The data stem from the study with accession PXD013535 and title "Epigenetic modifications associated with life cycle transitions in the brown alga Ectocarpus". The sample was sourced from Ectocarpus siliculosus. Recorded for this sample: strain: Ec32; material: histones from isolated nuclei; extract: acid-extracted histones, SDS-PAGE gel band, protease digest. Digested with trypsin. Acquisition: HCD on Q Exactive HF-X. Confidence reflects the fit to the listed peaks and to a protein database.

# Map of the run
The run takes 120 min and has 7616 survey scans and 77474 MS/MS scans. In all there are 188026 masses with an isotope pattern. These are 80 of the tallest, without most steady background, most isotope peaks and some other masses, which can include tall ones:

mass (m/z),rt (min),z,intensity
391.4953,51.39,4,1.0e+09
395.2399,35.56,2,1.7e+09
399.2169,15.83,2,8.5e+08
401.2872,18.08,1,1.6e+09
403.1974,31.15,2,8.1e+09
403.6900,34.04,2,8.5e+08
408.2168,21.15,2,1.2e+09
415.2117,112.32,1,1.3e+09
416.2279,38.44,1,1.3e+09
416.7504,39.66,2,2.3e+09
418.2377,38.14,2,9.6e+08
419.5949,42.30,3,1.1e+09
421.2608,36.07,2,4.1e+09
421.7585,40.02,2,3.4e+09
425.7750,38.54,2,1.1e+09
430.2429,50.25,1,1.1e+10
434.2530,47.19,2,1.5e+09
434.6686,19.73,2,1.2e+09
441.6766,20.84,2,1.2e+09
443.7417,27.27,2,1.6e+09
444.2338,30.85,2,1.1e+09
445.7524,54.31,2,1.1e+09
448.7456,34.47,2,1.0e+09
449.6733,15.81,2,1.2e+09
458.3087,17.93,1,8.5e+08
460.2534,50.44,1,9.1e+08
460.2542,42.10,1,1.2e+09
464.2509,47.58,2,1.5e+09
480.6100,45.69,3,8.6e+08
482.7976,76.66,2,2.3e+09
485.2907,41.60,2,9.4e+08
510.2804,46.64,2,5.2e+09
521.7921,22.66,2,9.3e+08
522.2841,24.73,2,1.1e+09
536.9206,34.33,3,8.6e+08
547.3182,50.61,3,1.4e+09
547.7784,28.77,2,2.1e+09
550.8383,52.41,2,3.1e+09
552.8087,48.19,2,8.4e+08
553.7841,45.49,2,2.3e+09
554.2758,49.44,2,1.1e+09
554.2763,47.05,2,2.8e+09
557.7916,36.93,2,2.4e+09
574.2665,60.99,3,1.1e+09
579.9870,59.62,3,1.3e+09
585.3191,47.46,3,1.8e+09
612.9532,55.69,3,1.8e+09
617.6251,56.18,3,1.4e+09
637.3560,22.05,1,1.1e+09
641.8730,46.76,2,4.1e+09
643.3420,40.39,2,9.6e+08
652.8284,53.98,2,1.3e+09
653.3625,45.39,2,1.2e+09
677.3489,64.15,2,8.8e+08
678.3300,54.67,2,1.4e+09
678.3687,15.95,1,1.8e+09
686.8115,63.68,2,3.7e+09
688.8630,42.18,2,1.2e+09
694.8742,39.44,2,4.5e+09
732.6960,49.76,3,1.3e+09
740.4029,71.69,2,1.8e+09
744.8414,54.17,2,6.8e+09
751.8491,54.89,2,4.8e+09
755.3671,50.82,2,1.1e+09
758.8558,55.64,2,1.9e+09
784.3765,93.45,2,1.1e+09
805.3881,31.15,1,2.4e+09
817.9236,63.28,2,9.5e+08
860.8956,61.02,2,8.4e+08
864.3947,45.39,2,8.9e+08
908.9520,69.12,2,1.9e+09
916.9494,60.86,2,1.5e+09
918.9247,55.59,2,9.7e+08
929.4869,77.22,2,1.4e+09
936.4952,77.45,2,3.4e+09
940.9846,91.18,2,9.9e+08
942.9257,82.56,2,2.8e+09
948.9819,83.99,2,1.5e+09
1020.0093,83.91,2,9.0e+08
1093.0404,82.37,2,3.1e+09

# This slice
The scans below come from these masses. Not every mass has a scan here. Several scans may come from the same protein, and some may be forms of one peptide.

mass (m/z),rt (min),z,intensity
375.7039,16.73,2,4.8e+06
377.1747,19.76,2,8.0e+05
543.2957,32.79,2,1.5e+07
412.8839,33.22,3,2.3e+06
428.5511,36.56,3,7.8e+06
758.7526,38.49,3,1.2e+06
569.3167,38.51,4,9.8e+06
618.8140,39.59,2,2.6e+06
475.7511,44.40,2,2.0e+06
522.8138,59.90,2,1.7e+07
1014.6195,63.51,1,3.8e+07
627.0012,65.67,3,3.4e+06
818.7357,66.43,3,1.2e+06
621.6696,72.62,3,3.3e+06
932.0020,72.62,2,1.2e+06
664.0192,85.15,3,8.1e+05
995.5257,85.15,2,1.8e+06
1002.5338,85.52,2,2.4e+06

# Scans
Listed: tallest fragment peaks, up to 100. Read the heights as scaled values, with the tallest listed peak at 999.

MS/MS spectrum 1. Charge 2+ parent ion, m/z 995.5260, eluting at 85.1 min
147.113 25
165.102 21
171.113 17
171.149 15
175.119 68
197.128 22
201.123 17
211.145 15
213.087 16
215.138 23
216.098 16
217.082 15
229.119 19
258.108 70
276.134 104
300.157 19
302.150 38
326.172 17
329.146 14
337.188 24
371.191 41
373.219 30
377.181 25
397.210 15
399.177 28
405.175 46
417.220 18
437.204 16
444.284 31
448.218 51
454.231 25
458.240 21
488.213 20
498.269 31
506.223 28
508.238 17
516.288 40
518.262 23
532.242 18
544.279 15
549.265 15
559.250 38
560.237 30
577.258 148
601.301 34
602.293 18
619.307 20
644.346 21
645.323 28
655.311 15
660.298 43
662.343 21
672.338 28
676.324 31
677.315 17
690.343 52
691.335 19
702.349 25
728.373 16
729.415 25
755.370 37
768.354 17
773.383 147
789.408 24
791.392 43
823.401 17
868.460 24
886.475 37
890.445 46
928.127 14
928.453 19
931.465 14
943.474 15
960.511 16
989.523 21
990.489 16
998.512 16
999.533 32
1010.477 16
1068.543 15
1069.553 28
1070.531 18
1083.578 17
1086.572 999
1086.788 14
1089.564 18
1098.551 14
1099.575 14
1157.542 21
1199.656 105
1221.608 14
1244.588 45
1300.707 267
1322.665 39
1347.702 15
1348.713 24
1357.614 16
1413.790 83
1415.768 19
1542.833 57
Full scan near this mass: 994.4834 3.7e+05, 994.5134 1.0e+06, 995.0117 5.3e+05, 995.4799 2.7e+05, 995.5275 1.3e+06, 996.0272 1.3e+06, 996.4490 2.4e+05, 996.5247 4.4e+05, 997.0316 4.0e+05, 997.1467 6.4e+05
Proposed sequence: ATFQEITIPVTLVC[+57.0215]AGNR (near certain)
Protein: NAD(P)H-Nitrate reductase (Nia, D8LQI2)
What each peak is:
- y1+, 175.119
- internal PV, 197.128
- internal VT, 201.123
- internal IP, 211.145
- internal IT, 215.138
- internal QE, 258.108
- internal FQ, 276.134
- b3-H2O+, 302.150
- internal QEI, 371.191
- internal TFQ, 377.181
- internal FQE, 405.175
- y4+, 417.220
- b4+, 448.218
- internal TFQE, 506.223
- internal FQEI, 518.262
- a5+, 549.265
- b5-H2O+, 559.250
- b5-NH3+, 560.237
- b5+, 577.258
- b6-H2O+, 672.338
- y6+, 676.324
- b6+, 690.343
- b7-H2O+, 773.383
- y7+, 789.408
- b7+, 791.392
- b8-H2O+, 886.475
- y8+, 890.445
- y9+, 989.523
- y10-NH3+, 1069.553
- b10-NH3+, 1083.578
- y10+, 1086.572
- y11+, 1199.656
- y12+, 1300.707
- b13+, 1413.790
- y14+, 1542.833

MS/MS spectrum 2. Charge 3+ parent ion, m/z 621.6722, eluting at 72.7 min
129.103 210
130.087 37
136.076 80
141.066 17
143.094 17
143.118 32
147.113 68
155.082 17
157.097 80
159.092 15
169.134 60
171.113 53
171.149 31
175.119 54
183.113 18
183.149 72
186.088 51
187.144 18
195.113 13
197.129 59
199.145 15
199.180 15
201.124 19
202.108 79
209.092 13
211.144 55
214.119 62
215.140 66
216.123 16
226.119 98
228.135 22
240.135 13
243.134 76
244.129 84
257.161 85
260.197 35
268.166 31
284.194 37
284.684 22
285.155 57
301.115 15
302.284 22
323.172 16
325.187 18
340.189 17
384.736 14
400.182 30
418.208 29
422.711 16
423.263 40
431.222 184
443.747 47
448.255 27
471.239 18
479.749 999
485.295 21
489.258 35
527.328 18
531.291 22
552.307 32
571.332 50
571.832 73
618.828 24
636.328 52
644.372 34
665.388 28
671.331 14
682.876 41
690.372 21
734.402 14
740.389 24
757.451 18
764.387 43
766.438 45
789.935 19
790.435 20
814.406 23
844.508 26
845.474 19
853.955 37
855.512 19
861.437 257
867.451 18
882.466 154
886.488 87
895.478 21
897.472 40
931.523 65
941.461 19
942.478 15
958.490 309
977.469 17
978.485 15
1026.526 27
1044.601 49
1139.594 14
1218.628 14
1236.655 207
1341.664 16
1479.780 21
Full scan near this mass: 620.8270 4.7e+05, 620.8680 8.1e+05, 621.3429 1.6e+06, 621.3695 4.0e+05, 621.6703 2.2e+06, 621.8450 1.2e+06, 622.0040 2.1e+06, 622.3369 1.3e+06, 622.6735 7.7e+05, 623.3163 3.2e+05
Proposed sequence: VGGAVDKPLEMTLEYIK (near certain)
Protein: NAD(P)H-Nitrate reductase (Nia, D8LQI2)
What each peak is:
- a2+, 129.103
- y1-NH3+, 130.087
- Y immonium, 136.076
- y1+, 147.113
- b2+, 157.097
- internal GGA, 186.088
- b3+, 214.119
- internal GAV, 228.135
- a4+, 257.161
- y2+, 260.197
- b4+, 285.155
- internal PLE, 340.189
- y3+, 423.263
- y4+, 552.307
- y10++, 618.828
- y5+, 665.388
- y11++, 682.876
- y12++, 740.389
- y6+, 766.438
- y13++, 789.935
- y13++ 13C, 790.435
- y15++, 853.955
- y16++, 882.466
- y7+, 897.472
- y8+, 1026.526
- y9+, 1139.594
- y10-H2O+, 1218.628
- y10+, 1236.655
- y12+, 1479.780
Likely also present: VPLSSILLGEGR [z=2] - y1+ 175.119, b2+ 197.129, y4+ 418.208, y5+ 531.291, y6+ 644.372, y9+ 931.523, y10+ 1044.601

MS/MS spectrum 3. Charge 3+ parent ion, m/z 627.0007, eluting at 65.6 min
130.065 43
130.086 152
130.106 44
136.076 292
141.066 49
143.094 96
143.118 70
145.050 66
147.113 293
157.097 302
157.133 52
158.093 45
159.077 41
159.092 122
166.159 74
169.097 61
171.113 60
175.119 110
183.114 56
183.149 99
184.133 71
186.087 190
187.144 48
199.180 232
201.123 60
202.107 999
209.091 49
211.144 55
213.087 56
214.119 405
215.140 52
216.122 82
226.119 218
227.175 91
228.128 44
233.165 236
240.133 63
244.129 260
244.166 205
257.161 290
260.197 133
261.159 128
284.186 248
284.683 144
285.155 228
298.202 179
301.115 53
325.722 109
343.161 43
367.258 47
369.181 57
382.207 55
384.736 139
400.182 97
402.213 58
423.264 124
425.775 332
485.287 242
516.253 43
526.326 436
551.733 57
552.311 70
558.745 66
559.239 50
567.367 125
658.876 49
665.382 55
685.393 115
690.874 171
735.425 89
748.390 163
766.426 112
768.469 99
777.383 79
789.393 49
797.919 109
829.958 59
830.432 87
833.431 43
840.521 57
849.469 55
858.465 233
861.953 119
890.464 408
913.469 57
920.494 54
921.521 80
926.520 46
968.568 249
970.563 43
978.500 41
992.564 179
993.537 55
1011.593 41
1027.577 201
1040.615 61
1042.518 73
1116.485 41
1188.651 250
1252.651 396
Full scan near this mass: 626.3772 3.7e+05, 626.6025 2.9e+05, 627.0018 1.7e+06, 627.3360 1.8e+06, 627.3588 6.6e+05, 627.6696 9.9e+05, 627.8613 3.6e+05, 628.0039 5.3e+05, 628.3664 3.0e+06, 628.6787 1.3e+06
Compared with scan 2, this peptide measures about 15.99 Da heavier. The peaks in common include that scan's b2+, b3+, b4+, y1+, y2+, y3+, y5+ and y6+. Shifted by that mass, divided by the ion's charge: that scan's y7+ to 913.469, y8+ to 1042.518, y10+ to 1252.651, y11++ to 690.874, y12++ to 748.390.
Proposed sequence: VGGAVDKPLEM[+15.9949]TLEYIK (near certain)
Protein: NAD(P)H-Nitrate reductase (Nia, D8LQI2)
What each peak is:
- y1-NH3+, 130.086
- Y immonium, 136.076
- y1+, 147.113
- b2+, 157.097
- internal GGA, 186.087
- b3+, 214.119
- a4+, 257.161
- y2+, 260.197
- b4+, 285.155
- internal GAVD, 343.161
- y3+, 423.264
- y11-CH4SO++, 658.876
- y5+, 665.382
- y11++, 690.874
- y12++, 748.390
- y6+, 766.426
- y13++, 797.919
- y15-CH4SO++, 829.958
- y7-CH4SO+, 849.469
- y16-CH4SO++, 858.465
- y15++, 861.953
- y16++, 890.464
- y7+, 913.469
- y8+, 1042.518
- y10-CH4SO+, 1188.651
- y10+, 1252.651

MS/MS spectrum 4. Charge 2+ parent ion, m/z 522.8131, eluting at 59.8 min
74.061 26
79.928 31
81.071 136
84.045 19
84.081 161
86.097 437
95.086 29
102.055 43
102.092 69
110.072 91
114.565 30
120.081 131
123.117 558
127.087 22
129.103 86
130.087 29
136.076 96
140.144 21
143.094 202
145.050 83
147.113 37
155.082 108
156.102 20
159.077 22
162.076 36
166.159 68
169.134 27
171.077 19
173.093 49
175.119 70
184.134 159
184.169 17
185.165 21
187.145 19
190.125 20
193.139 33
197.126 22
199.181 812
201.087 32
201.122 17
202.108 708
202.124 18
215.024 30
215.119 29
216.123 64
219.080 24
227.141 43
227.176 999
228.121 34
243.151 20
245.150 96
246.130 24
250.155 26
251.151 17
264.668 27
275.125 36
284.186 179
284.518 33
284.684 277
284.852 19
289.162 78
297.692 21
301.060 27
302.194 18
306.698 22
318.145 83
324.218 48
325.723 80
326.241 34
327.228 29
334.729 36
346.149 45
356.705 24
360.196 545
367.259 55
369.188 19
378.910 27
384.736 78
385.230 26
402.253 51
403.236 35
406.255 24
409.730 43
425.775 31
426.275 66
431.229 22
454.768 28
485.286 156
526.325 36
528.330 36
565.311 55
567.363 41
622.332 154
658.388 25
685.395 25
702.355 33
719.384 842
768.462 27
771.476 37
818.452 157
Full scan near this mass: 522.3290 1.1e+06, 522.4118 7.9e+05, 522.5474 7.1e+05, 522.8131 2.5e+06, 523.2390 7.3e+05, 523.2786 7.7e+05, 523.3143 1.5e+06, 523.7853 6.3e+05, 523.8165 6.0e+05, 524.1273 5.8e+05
Proposed sequence: LIVPGYIGGR (near certain)
Protein: NAD(P)H-Nitrate reductase (Nia, D8LQI2)
What each peak is:
- L/I immonium, 86.097
- internal PG-CO, 127.087
- Y immonium, 136.076
- internal PG, 155.082
- y1+, 175.119
- a2+, 199.181
- b2+, 227.176
- y3+, 289.162
- internal PGY, 318.145
- b3+, 326.241
- y7++, 360.196
- y8++, 409.730
- internal PGYI, 431.229
- y5+, 565.311
- y6+, 622.332
- y7-NH3+, 702.355
- y7+, 719.384
- y8+, 818.452

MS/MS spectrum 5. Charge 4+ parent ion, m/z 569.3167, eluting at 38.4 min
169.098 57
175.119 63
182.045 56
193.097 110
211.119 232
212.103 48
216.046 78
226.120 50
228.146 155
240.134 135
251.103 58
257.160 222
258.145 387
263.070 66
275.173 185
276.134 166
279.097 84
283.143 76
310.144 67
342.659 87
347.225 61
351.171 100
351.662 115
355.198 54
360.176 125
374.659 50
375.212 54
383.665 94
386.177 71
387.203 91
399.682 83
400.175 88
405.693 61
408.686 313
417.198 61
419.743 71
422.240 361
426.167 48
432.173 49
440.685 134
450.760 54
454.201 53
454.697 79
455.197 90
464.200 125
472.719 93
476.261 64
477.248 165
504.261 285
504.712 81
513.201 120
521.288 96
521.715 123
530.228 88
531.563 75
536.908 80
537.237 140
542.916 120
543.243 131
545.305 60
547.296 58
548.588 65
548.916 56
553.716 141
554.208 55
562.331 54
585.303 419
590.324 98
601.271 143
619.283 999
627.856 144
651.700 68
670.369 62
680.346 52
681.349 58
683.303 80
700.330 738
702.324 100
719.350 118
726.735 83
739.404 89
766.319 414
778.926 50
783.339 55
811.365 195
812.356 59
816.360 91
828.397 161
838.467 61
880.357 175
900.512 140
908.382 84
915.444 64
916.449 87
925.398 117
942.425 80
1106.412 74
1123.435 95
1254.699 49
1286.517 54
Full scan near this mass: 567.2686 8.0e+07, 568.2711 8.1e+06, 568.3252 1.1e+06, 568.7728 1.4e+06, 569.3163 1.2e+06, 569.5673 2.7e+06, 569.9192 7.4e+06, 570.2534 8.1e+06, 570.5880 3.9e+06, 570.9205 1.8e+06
Proposed sequence: PPAGPGIQSSKPEKPNASLASIK (very likely)
Protein: NAD(P)H-Nitrate reductase (Nia, D8LQI2)
What each peak is:
- y3+, 347.225
- y9++, 450.760
- b6+, 477.248
- a7+, 562.331
- b7+, 590.324
- y12++, 627.856
- y20+++, 670.369
- y15++, 778.926
- y9+, 900.512
- y12+, 1254.699
Likely also present: ARFEDM[+15.9949]NQDYFQK [z=3] - b2+ 228.146, y2+ 275.173, b3+ 375.212, y3+ 422.240, y4+ 585.303, b5+ 619.283, y5+ 700.330, b6+ 766.319, b7+ 880.357, y7+ 942.425, b9+ 1123.435

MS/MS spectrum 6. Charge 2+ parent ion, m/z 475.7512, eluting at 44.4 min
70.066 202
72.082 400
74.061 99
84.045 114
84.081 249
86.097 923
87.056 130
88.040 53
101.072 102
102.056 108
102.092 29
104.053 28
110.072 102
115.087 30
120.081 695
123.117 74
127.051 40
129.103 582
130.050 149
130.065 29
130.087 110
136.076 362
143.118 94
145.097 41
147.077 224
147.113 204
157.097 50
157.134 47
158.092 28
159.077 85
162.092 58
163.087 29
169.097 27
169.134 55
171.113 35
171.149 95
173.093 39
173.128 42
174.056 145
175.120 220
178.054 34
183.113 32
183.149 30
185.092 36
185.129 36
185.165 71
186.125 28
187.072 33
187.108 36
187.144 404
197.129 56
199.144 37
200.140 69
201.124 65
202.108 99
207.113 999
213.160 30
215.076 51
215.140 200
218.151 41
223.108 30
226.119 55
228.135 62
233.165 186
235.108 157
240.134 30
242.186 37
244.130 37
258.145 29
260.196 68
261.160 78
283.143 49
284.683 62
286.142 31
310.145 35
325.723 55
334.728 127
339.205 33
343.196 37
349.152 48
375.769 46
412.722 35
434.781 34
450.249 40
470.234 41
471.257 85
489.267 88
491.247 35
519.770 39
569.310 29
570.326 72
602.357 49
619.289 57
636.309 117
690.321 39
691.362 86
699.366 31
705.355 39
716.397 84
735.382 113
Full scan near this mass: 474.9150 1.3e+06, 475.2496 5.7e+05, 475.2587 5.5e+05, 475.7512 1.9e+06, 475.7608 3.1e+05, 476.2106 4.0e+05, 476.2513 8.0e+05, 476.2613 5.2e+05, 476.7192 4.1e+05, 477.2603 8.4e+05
Proposed sequence: SFNLKDVQ (toss-up)
Protein: NAD(P)H-Nitrate reductase (Nia, D8LQI2), if the peptide is right
What each peak is:
- V immonium, 72.082
- Q-NH3 immonium, 84.045
- K-NH3 immonium, 84.081
- L/I immonium, 86.097
- N immonium, 87.056
- D immonium, 88.040
- Q immonium, 101.072
- F immonium, 120.081
- y1-NH3+, 130.050
- y1+, 147.077
- a2+, 207.113
- y2-H2O+, 228.135
- b2+, 235.108
- internal KDV, 343.196
- b3+, 349.152
- y4-H2O+, 471.257
- y4+, 489.267
- y5+, 602.357
- y6-NH3+, 699.366
- b6+, 705.355
- y6+, 716.397

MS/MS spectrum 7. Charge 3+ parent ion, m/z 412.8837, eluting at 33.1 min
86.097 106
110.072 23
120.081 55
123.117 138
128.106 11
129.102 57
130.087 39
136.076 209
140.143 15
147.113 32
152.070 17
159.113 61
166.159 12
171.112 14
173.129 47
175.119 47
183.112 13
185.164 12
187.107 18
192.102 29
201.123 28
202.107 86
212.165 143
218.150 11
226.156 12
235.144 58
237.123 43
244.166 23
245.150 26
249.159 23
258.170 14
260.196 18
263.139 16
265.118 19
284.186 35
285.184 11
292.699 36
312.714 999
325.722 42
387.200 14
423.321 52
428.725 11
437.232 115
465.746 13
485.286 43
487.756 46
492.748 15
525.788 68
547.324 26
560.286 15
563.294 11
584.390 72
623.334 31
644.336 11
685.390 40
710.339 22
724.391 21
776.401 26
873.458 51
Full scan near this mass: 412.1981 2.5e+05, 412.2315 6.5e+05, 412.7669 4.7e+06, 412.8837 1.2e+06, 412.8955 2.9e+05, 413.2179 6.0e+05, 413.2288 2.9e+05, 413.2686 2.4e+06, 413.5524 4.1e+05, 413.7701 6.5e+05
Proposed sequence: VYTPNDRFPK (near certain)
Protein: NAD(P)H-Nitrate reductase (Nia, D8LQI2)
What each peak is:
- F immonium, 120.081
- y1-H2O+, 129.102
- y1-NH3+, 130.087
- Y immonium, 136.076
- y1+, 147.113
- y2-H2O+, 226.156
- a2+, 235.144
- y2+, 244.166
- b2+, 263.139
- y7++, 437.232
- y8++, 487.756
- y9-H2O++, 560.286
- y6+, 776.401
- y7+, 873.458

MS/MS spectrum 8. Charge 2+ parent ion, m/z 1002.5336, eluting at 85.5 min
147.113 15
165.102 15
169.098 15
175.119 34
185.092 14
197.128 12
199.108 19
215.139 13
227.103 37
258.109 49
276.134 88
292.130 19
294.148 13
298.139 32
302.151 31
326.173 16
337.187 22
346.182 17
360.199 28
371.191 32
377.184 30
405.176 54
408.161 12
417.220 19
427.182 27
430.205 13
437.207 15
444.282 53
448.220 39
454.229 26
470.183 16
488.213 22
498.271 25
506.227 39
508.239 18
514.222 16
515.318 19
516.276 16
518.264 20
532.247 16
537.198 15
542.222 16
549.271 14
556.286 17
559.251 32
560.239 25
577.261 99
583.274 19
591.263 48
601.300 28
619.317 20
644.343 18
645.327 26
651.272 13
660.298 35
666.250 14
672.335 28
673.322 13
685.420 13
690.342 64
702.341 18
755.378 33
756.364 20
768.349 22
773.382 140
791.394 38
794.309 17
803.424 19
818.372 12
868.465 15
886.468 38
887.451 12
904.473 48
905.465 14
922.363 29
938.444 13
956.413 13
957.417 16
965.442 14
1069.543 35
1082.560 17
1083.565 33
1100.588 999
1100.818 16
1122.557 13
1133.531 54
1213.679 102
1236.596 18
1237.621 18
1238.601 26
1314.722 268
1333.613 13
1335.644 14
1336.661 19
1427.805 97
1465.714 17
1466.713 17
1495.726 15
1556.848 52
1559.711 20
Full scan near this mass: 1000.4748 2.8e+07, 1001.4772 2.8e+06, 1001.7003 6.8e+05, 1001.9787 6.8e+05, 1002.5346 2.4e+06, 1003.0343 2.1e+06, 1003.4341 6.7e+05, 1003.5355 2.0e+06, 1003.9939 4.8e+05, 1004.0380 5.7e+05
Against scan 1, the neutral mass is about 14.02 Da heavier. The peaks in common include scan 1's b4+, b5+, b6+, b7+, y1+ and y4+. Shifted by that mass: that scan's y7+ to 803.424, y11+ to 1213.679, y14+ to 1556.848.
Proposed sequence: ATFQEITIPVTLVC[+71.0371]AGNR (likely)
Protein: NAD(P)H-Nitrate reductase (Nia, D8LQI2), if the peptide is right
What each peak is:
- y1+, 175.119
- internal PV, 197.128
- internal IT, 215.139
- internal QE, 258.109
- internal FQ, 276.134
- b3-H2O+, 302.151
- y3+, 346.182
- internal QEI, 371.191
- internal TFQ, 377.184
- internal FQE, 405.176
- y4+, 417.220
- b4-H2O+, 430.205
- b4+, 448.220
- internal TFQE, 506.227
- internal FQEI, 518.264
- a5+, 549.271
- b5-H2O+, 559.251
- b5-NH3+, 560.239
- b5+, 577.261
- y5+, 591.263
- b6-H2O+, 672.335
- b6-NH3+, 673.322
- b6+, 690.342
- b7-H2O+, 773.382
- b7+, 791.394
- y7+, 803.424
- b8-H2O+, 886.468
- b8-NH3+, 887.451
- b8+, 904.473
- y10-H2O+, 1082.560
- b10-NH3+, 1083.565
- b10+, 1100.588
- y11+, 1213.679
- b12+, 1314.722
- y13+, 1427.805
- y14+, 1556.848

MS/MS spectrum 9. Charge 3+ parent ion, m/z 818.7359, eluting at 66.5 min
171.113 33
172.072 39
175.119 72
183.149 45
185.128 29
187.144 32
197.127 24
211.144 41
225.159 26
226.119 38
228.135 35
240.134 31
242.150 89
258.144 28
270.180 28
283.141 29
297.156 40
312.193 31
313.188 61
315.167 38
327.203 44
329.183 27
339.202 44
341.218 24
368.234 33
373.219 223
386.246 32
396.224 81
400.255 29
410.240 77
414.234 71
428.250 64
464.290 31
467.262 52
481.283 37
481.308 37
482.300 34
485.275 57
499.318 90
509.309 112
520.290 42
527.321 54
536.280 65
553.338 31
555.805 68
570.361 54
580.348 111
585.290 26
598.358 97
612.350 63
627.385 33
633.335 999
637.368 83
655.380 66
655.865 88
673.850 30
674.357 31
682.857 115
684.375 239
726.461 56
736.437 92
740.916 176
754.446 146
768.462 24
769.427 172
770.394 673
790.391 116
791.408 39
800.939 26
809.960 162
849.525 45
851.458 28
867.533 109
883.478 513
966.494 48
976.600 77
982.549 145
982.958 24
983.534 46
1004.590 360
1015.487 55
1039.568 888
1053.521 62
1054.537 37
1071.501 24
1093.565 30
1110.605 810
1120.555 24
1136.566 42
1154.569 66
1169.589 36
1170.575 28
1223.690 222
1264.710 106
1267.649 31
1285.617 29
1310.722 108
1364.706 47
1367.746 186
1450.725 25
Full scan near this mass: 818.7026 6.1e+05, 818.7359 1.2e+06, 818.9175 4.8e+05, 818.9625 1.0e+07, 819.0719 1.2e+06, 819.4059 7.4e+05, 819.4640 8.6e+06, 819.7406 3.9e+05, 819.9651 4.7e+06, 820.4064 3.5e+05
Proposed sequence: GALALTFEHPTM[+15.9949]PGPQPGGWM[+15.9949]VK (likely); or GALATLFEHPTM[+15.9949]PGPQPGGWM[+15.9949]VK (long shot)
Protein: NAD(P)H-Nitrate reductase (Nia, D8LQI2), if the peptide is right
What each peak is (top candidate):
- b3+, 242.150
- b4+, 313.188
- b6-H2O+, 509.309
- b6+, 527.321
- y11++, 585.290
- y7+, 790.391
- y9+, 1015.487
- y19++, 1071.501
- b22++, 1154.569
- y11+, 1169.589
- b12+, 1285.617
Likely also present: VGLGSLAGVIHPYPTR [z=2] - y1+ 175.119, b3+ 270.180, b4+ 327.203, y3+ 373.219, b5+ 414.234, y4+ 536.280, b7+ 598.358, y5+ 633.335, b8+ 655.380, b9+ 754.446, y6+ 770.394, b10+ 867.533, y7+ 883.478, y8+ 982.549, b11+ 1004.590, y9+ 1039.568, y10+ 1110.605, y11+ 1223.690, b13+ 1264.710, y12+ 1310.722, y13+ 1367.746

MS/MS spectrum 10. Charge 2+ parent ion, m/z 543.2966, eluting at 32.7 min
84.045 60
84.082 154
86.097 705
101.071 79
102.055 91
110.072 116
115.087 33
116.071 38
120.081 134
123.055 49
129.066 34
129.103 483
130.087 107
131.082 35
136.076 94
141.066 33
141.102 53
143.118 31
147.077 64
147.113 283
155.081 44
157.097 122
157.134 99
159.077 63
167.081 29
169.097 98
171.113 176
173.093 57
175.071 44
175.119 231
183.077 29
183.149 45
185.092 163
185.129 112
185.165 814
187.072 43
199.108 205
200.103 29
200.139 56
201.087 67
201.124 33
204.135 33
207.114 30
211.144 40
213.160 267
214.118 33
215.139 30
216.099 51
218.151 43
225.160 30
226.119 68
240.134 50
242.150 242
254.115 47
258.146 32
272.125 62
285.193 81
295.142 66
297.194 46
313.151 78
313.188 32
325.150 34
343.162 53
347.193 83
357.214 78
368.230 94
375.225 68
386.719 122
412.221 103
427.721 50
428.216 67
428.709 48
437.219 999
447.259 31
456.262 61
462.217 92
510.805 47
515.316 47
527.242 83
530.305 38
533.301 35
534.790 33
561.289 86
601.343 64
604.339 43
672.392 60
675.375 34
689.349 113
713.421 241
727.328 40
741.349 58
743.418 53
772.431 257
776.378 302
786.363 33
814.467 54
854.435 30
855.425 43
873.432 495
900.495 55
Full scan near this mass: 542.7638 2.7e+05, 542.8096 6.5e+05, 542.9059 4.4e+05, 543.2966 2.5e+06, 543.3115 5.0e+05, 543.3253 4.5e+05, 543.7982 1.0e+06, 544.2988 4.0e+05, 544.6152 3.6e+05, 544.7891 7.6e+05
Proposed sequence: VLPSQVDAEK (near certain)
Protein: NAD(P)H-Nitrate reductase (Nia, D8LQI2)
What each peak is:
- E-H2O immonium, 84.045
- K-NH3 immonium, 84.082
- L/I immonium, 86.097
- Q immonium, 101.071
- E immonium, 102.055
- y1-H2O+, 129.103
- y1-NH3+, 130.087
- y1+, 147.113
- internal PS-CO, 157.097
- internal DA-CO, 159.077
- internal PS-H2O, 167.081
- internal AE-CO, 173.093
- internal AE-H2O, 183.077
- internal LP-CO, 183.149
- internal PS, 185.092
- a2+, 185.165
- internal DA, 187.072
- internal AE, 201.087
- internal LP, 211.144
- b2+, 213.160
- internal SQ, 216.099
- y2-H2O+, 258.146
- internal PSQ-H2O, 295.142
- internal PSQ, 313.151
- internal QVD, 343.162
- y3+, 347.193
- internal PSQV, 412.221
- y8-H2O++, 428.216
- y8-NH3++, 428.709
- y8++, 437.219
- y4+, 462.217
- internal PSQVD, 527.242
- y5+, 561.289
- y6+, 689.349
- y7+, 776.378
- y8-H2O+, 855.425
- y8+, 873.432
Likely also present: LAGAPAASTVAR [z=2] - y1+ 175.119, b2+ 185.129, b3+ 242.150, b4+ 313.188, y5+ 533.301, y6+ 604.339, y7+ 675.375, y8+ 772.431, y10+ 900.495

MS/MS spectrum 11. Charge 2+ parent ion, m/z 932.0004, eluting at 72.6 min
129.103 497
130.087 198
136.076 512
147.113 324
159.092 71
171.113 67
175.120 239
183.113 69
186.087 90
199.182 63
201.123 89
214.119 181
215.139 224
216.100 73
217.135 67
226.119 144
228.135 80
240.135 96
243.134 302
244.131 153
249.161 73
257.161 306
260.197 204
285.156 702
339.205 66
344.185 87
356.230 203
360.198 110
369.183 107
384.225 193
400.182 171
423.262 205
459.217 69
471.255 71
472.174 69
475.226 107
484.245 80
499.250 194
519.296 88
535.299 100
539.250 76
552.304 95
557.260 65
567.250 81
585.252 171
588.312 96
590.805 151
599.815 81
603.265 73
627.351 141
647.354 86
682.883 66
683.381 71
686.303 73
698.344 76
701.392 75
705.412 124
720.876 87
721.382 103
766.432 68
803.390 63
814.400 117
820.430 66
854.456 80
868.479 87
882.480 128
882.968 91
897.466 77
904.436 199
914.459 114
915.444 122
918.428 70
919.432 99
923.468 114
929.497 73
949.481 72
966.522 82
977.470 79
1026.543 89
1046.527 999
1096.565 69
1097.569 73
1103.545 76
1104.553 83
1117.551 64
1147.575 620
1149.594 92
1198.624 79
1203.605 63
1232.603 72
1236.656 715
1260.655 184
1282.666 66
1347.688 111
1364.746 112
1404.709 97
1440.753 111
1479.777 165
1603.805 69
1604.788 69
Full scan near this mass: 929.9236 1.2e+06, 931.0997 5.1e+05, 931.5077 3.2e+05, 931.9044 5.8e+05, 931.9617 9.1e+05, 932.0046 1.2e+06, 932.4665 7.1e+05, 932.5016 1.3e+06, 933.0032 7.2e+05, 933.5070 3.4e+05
Same neutral mass as scan 2, in a different charge state and at about the same time. Shared peaks include that scan's y2+, y3+, y4+, y6+, y7+, y10+, y11++ and y12+.
Proposed sequence: VGGAVDKPLEMTLEYIK (near certain)
Protein: NAD(P)H-Nitrate reductase (Nia, D8LQI2)
What each peak is:
- a2+, 129.103
- y1-NH3+, 130.087
- Y immonium, 136.076
- y1+, 147.113
- internal GGA, 186.087
- b3+, 214.119
- internal GAV, 228.135
- a4+, 257.161
- y2+, 260.197
- b4+, 285.156
- a5+, 356.230
- b5+, 384.225
- y3+, 423.262
- a6+, 471.255
- internal LEMT, 475.226
- b6+, 499.250
- y4+, 552.304
- b12-H2O++, 590.805
- b12++, 599.815
- b7+, 627.351
- b13-H2O++, 647.354
- y11++, 682.883
- y11++ 13C, 683.381
- b14++, 720.876
- b14++ 13C, 721.382
- y6+, 766.432
- y7+, 897.466
- b10+, 966.522
- b11+, 1097.569
- b12+, 1198.624
- y10+, 1236.656
- y11+, 1364.746
- b14+, 1440.753
- y12+, 1479.777
- b15+, 1603.805

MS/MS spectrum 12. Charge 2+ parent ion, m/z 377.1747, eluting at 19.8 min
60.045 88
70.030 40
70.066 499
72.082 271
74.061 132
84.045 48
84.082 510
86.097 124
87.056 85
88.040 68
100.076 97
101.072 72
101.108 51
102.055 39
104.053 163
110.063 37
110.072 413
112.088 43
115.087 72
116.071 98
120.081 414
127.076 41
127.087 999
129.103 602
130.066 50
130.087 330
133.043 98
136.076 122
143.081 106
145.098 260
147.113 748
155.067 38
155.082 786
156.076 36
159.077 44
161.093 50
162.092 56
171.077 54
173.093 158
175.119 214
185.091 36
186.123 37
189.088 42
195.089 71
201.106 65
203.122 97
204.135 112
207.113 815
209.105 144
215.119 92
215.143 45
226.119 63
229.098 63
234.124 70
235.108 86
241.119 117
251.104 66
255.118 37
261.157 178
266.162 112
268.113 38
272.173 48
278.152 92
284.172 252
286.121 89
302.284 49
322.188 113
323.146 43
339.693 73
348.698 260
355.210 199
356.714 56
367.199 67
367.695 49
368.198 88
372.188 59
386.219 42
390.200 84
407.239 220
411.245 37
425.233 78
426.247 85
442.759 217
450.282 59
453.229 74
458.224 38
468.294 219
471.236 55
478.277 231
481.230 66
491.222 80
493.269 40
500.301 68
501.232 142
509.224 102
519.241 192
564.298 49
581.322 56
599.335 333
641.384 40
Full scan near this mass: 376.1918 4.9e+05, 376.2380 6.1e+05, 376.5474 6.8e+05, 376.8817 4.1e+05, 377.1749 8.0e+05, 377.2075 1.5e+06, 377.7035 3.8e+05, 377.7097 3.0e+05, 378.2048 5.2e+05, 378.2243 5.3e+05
Proposed sequence: SFEEGGK (near certain)
Protein: NAD(P)H-Nitrate reductase (Nia, D8LQI2)
What each peak is:
- a1+, 60.045
- E-H2O immonium, 84.045
- K-NH3 immonium, 84.082
- K immonium, 101.108
- E immonium, 102.055
- F immonium, 120.081
- y1-H2O+, 129.103
- y1-NH3+, 130.087
- y1+, 147.113
- y2-H2O+, 186.123
- y2+, 204.135
- a2+, 207.113
- b2+, 235.108
- y3+, 261.157
- y4-H2O+, 372.188
- y4+, 390.200
- y5-H2O+, 501.232
- y5+, 519.241

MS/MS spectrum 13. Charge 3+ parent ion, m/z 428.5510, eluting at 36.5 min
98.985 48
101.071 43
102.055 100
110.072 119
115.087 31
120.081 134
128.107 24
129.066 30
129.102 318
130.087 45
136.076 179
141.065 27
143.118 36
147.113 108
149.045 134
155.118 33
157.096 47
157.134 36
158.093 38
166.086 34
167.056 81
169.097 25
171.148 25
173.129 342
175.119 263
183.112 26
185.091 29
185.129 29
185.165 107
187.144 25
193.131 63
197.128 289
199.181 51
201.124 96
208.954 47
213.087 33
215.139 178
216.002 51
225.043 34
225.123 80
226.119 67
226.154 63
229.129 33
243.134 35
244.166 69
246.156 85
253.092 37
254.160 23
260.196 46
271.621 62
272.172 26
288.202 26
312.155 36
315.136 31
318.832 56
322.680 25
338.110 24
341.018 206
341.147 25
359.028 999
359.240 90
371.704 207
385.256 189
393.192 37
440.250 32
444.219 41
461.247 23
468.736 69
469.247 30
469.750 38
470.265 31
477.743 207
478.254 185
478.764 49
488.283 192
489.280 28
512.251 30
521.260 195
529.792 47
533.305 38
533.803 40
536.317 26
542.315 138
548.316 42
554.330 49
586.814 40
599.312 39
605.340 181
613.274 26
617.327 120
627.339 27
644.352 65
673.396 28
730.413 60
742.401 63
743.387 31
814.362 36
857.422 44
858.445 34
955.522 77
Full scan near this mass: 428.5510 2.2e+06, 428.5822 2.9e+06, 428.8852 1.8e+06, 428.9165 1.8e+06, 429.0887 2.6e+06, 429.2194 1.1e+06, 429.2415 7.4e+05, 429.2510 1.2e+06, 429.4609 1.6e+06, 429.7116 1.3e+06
Proposed sequence: ELSPDHGYPIR (near certain)
Protein: NAD(P)H-Nitrate reductase (Nia, D8LQI2)
What each peak is:
- a1+, 102.055
- H immonium, 110.072
- Y immonium, 136.076
- y1-NH3+, 158.093
- y1+, 175.119
- y3++, 193.131
- a2+, 215.139
- b2-H2O+, 225.123
- b2+, 243.134
- y2+, 288.202
- b3-H2O+, 312.155
- y8+++, 318.832
- y6++, 371.704
- y3+, 385.256
- y8-H2O++, 468.736
- y8++, 477.743
- y9-H2O++, 512.251
- y9++, 521.260
- y4+, 548.316
- y5+, 605.340
- y6+, 742.401
- y7+, 857.422

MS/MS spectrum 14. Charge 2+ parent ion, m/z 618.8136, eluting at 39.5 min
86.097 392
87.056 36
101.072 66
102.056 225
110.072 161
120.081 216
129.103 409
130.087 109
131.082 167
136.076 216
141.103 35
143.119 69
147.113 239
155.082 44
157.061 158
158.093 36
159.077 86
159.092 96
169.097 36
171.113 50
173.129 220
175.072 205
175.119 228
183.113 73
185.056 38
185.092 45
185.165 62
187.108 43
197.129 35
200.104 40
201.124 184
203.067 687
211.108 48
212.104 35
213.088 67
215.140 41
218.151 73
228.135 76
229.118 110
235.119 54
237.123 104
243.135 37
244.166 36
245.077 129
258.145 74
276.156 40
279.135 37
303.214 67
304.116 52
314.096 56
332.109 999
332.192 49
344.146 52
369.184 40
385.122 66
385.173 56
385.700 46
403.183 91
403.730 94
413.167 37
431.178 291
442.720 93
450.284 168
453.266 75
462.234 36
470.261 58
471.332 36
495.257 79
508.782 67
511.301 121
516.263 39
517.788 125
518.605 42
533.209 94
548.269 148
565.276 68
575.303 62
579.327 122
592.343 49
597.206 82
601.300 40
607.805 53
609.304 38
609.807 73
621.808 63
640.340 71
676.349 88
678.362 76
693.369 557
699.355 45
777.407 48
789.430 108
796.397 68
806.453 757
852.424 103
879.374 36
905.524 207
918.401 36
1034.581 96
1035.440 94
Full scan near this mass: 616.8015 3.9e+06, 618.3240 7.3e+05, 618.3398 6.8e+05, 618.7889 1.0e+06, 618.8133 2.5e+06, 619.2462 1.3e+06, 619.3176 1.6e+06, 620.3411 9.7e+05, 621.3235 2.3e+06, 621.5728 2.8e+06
Proposed sequence: none found

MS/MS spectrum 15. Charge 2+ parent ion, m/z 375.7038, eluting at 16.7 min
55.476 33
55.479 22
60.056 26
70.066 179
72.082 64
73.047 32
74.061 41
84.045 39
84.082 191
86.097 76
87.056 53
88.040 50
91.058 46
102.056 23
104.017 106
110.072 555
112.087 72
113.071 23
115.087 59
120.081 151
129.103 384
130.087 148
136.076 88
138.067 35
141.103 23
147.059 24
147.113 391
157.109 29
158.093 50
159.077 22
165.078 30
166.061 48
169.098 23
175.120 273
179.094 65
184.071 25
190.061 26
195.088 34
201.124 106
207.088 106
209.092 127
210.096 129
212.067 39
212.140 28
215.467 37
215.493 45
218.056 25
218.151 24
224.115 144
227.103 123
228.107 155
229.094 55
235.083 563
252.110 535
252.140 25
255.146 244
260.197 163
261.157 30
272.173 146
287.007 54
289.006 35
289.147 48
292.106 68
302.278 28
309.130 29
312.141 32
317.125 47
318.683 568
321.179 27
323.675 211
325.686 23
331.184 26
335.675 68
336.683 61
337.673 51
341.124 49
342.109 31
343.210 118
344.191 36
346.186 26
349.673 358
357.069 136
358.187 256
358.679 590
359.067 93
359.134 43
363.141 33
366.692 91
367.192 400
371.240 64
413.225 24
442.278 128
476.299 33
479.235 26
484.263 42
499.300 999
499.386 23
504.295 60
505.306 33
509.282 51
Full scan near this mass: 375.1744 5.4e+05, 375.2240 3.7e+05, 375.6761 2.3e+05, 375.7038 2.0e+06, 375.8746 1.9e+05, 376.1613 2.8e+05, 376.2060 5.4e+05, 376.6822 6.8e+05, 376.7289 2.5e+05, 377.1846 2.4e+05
Proposed sequence: NHGAVPR (near certain)
Protein: NAD(P)H-Nitrate reductase (Nia, D8LQI2)
What each peak is:
- P immonium, 70.066
- V immonium, 72.082
- a1+, 87.056
- H immonium, 110.072
- R-NH3 immonium, 112.087
- y1-H2O+, 157.109
- y1-NH3+, 158.093
- y1+, 175.120
- internal HG, 195.088
- a2+, 224.115
- b2-NH3+, 235.083
- b2+, 252.110
- y2-NH3+, 255.146
- y2+, 272.173
- b3-NH3+, 292.106
- b3+, 309.130
- y6++, 318.683
- b4-NH3+, 363.141
- precursor-NH3++, 367.192
- y3+, 371.240
- y4+, 442.278
- b5+, 479.235
- y5+, 499.300

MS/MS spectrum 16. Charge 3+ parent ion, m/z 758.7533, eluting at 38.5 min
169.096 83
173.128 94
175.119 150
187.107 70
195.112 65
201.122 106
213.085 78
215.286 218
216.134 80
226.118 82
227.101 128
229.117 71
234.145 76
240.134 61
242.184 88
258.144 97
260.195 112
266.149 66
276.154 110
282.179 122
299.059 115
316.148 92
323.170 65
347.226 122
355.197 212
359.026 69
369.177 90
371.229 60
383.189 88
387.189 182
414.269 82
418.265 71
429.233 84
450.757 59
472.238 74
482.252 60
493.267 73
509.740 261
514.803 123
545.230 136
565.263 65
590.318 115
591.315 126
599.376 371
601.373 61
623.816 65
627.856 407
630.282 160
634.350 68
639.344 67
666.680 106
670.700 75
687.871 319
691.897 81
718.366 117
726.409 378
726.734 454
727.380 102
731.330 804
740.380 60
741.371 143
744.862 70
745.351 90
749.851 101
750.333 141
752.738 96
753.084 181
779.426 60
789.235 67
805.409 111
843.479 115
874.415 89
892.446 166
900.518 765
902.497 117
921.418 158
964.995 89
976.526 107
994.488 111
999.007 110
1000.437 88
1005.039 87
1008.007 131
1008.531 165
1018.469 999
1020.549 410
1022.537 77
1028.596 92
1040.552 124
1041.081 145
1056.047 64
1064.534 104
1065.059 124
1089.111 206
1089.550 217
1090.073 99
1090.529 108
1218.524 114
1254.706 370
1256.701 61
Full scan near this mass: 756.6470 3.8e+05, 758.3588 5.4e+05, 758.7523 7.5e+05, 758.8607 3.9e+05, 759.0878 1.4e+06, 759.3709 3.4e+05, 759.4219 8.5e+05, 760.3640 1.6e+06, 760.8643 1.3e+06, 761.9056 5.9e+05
Same neutral mass as scan 5, at another charge and at about the same time. Recurring here: scan 5's b7+, y3+, y9+, y9++, y12+ and y12++.
Proposed sequence: PPAGPGIQSSKPEKPNASLASIK (near certain)
Protein: NAD(P)H-Nitrate reductase (Nia, D8LQI2)
What each peak is:
- b2+, 195.112
- y4-NH3++, 201.122
- internal PAG, 226.118
- y2-H2O+, 242.184
- y2+, 260.195
- b3+, 266.149
- b4+, 323.170
- y3+, 347.226
- internal KPE, 355.197
- y4+, 418.265
- y9++, 450.757
- y10++, 514.803
- b7+, 590.318
- b13++, 623.816
- y12++, 627.856
- b14++, 687.871
- y13++, 691.897
- y14-H2O++, 726.409
- b15-H2O++, 727.380
- precursor-H2O+++, 752.738
- precursor-NH3+++, 753.084
- b9+, 805.409
- b10+, 892.446
- y9+, 900.518
- y19++, 976.526
- b21-H2O++, 999.007
- y20++, 1005.039
- b21++, 1008.007
- b11+, 1020.549
- y10+, 1028.596
- y21++, 1040.552
- b22-NH3++, 1056.047
- y22++, 1089.111
- y12+, 1254.706

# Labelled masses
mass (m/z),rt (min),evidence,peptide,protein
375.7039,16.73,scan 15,NHGAVPR,Nia
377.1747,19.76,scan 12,SFEEGGK,Nia
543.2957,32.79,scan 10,VLPSQVDAEK,Nia
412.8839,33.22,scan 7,VYTPNDRFPK,Nia
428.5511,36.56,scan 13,ELSPDHGYPIR,Nia
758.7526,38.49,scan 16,PPAGPGIQSSKPEKPNASLASIK,Nia
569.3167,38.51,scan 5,PPAGPGIQSSKPEKPNASLASIK,Nia
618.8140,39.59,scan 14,unknown,-
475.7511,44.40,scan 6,SFNLKDVQ (only a guess),"Nia, if the peptide is right"
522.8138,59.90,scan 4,LIVPGYIGGR,Nia
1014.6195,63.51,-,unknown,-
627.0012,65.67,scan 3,VGGAVDKPLEM[+15.9949]TLEYIK,Nia
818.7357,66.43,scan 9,GALALTFEHPTM[+15.9949]PGPQPGGWM[+15.9949]VK (uncertain),"Nia, if the peptide is right"
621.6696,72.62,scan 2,VGGAVDKPLEMTLEYIK,Nia
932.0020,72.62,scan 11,VGGAVDKPLEMTLEYIK,Nia
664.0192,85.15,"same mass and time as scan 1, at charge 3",ATFQEITIPVTLVC[+57.0215]AGNR,Nia
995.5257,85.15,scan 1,ATFQEITIPVTLVC[+57.0215]AGNR,Nia
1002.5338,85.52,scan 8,ATFQEITIPVTLVC[+71.0371]AGNR (uncertain),"Nia, if the peptide is right"

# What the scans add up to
- Scans 1, 2, 3, 4, 5, 7, 10, 11, 12, 13, 15 and 16: 9 peptides of NAD(P)H-Nitrate reductase (Nia, D8LQI2). These scans cover residues 2-24, 95-101, 112-146, 187-193, 234-254, 280-289 and 646-655 of its 827 residues. Scans 6, 8 and 9 may belong here too.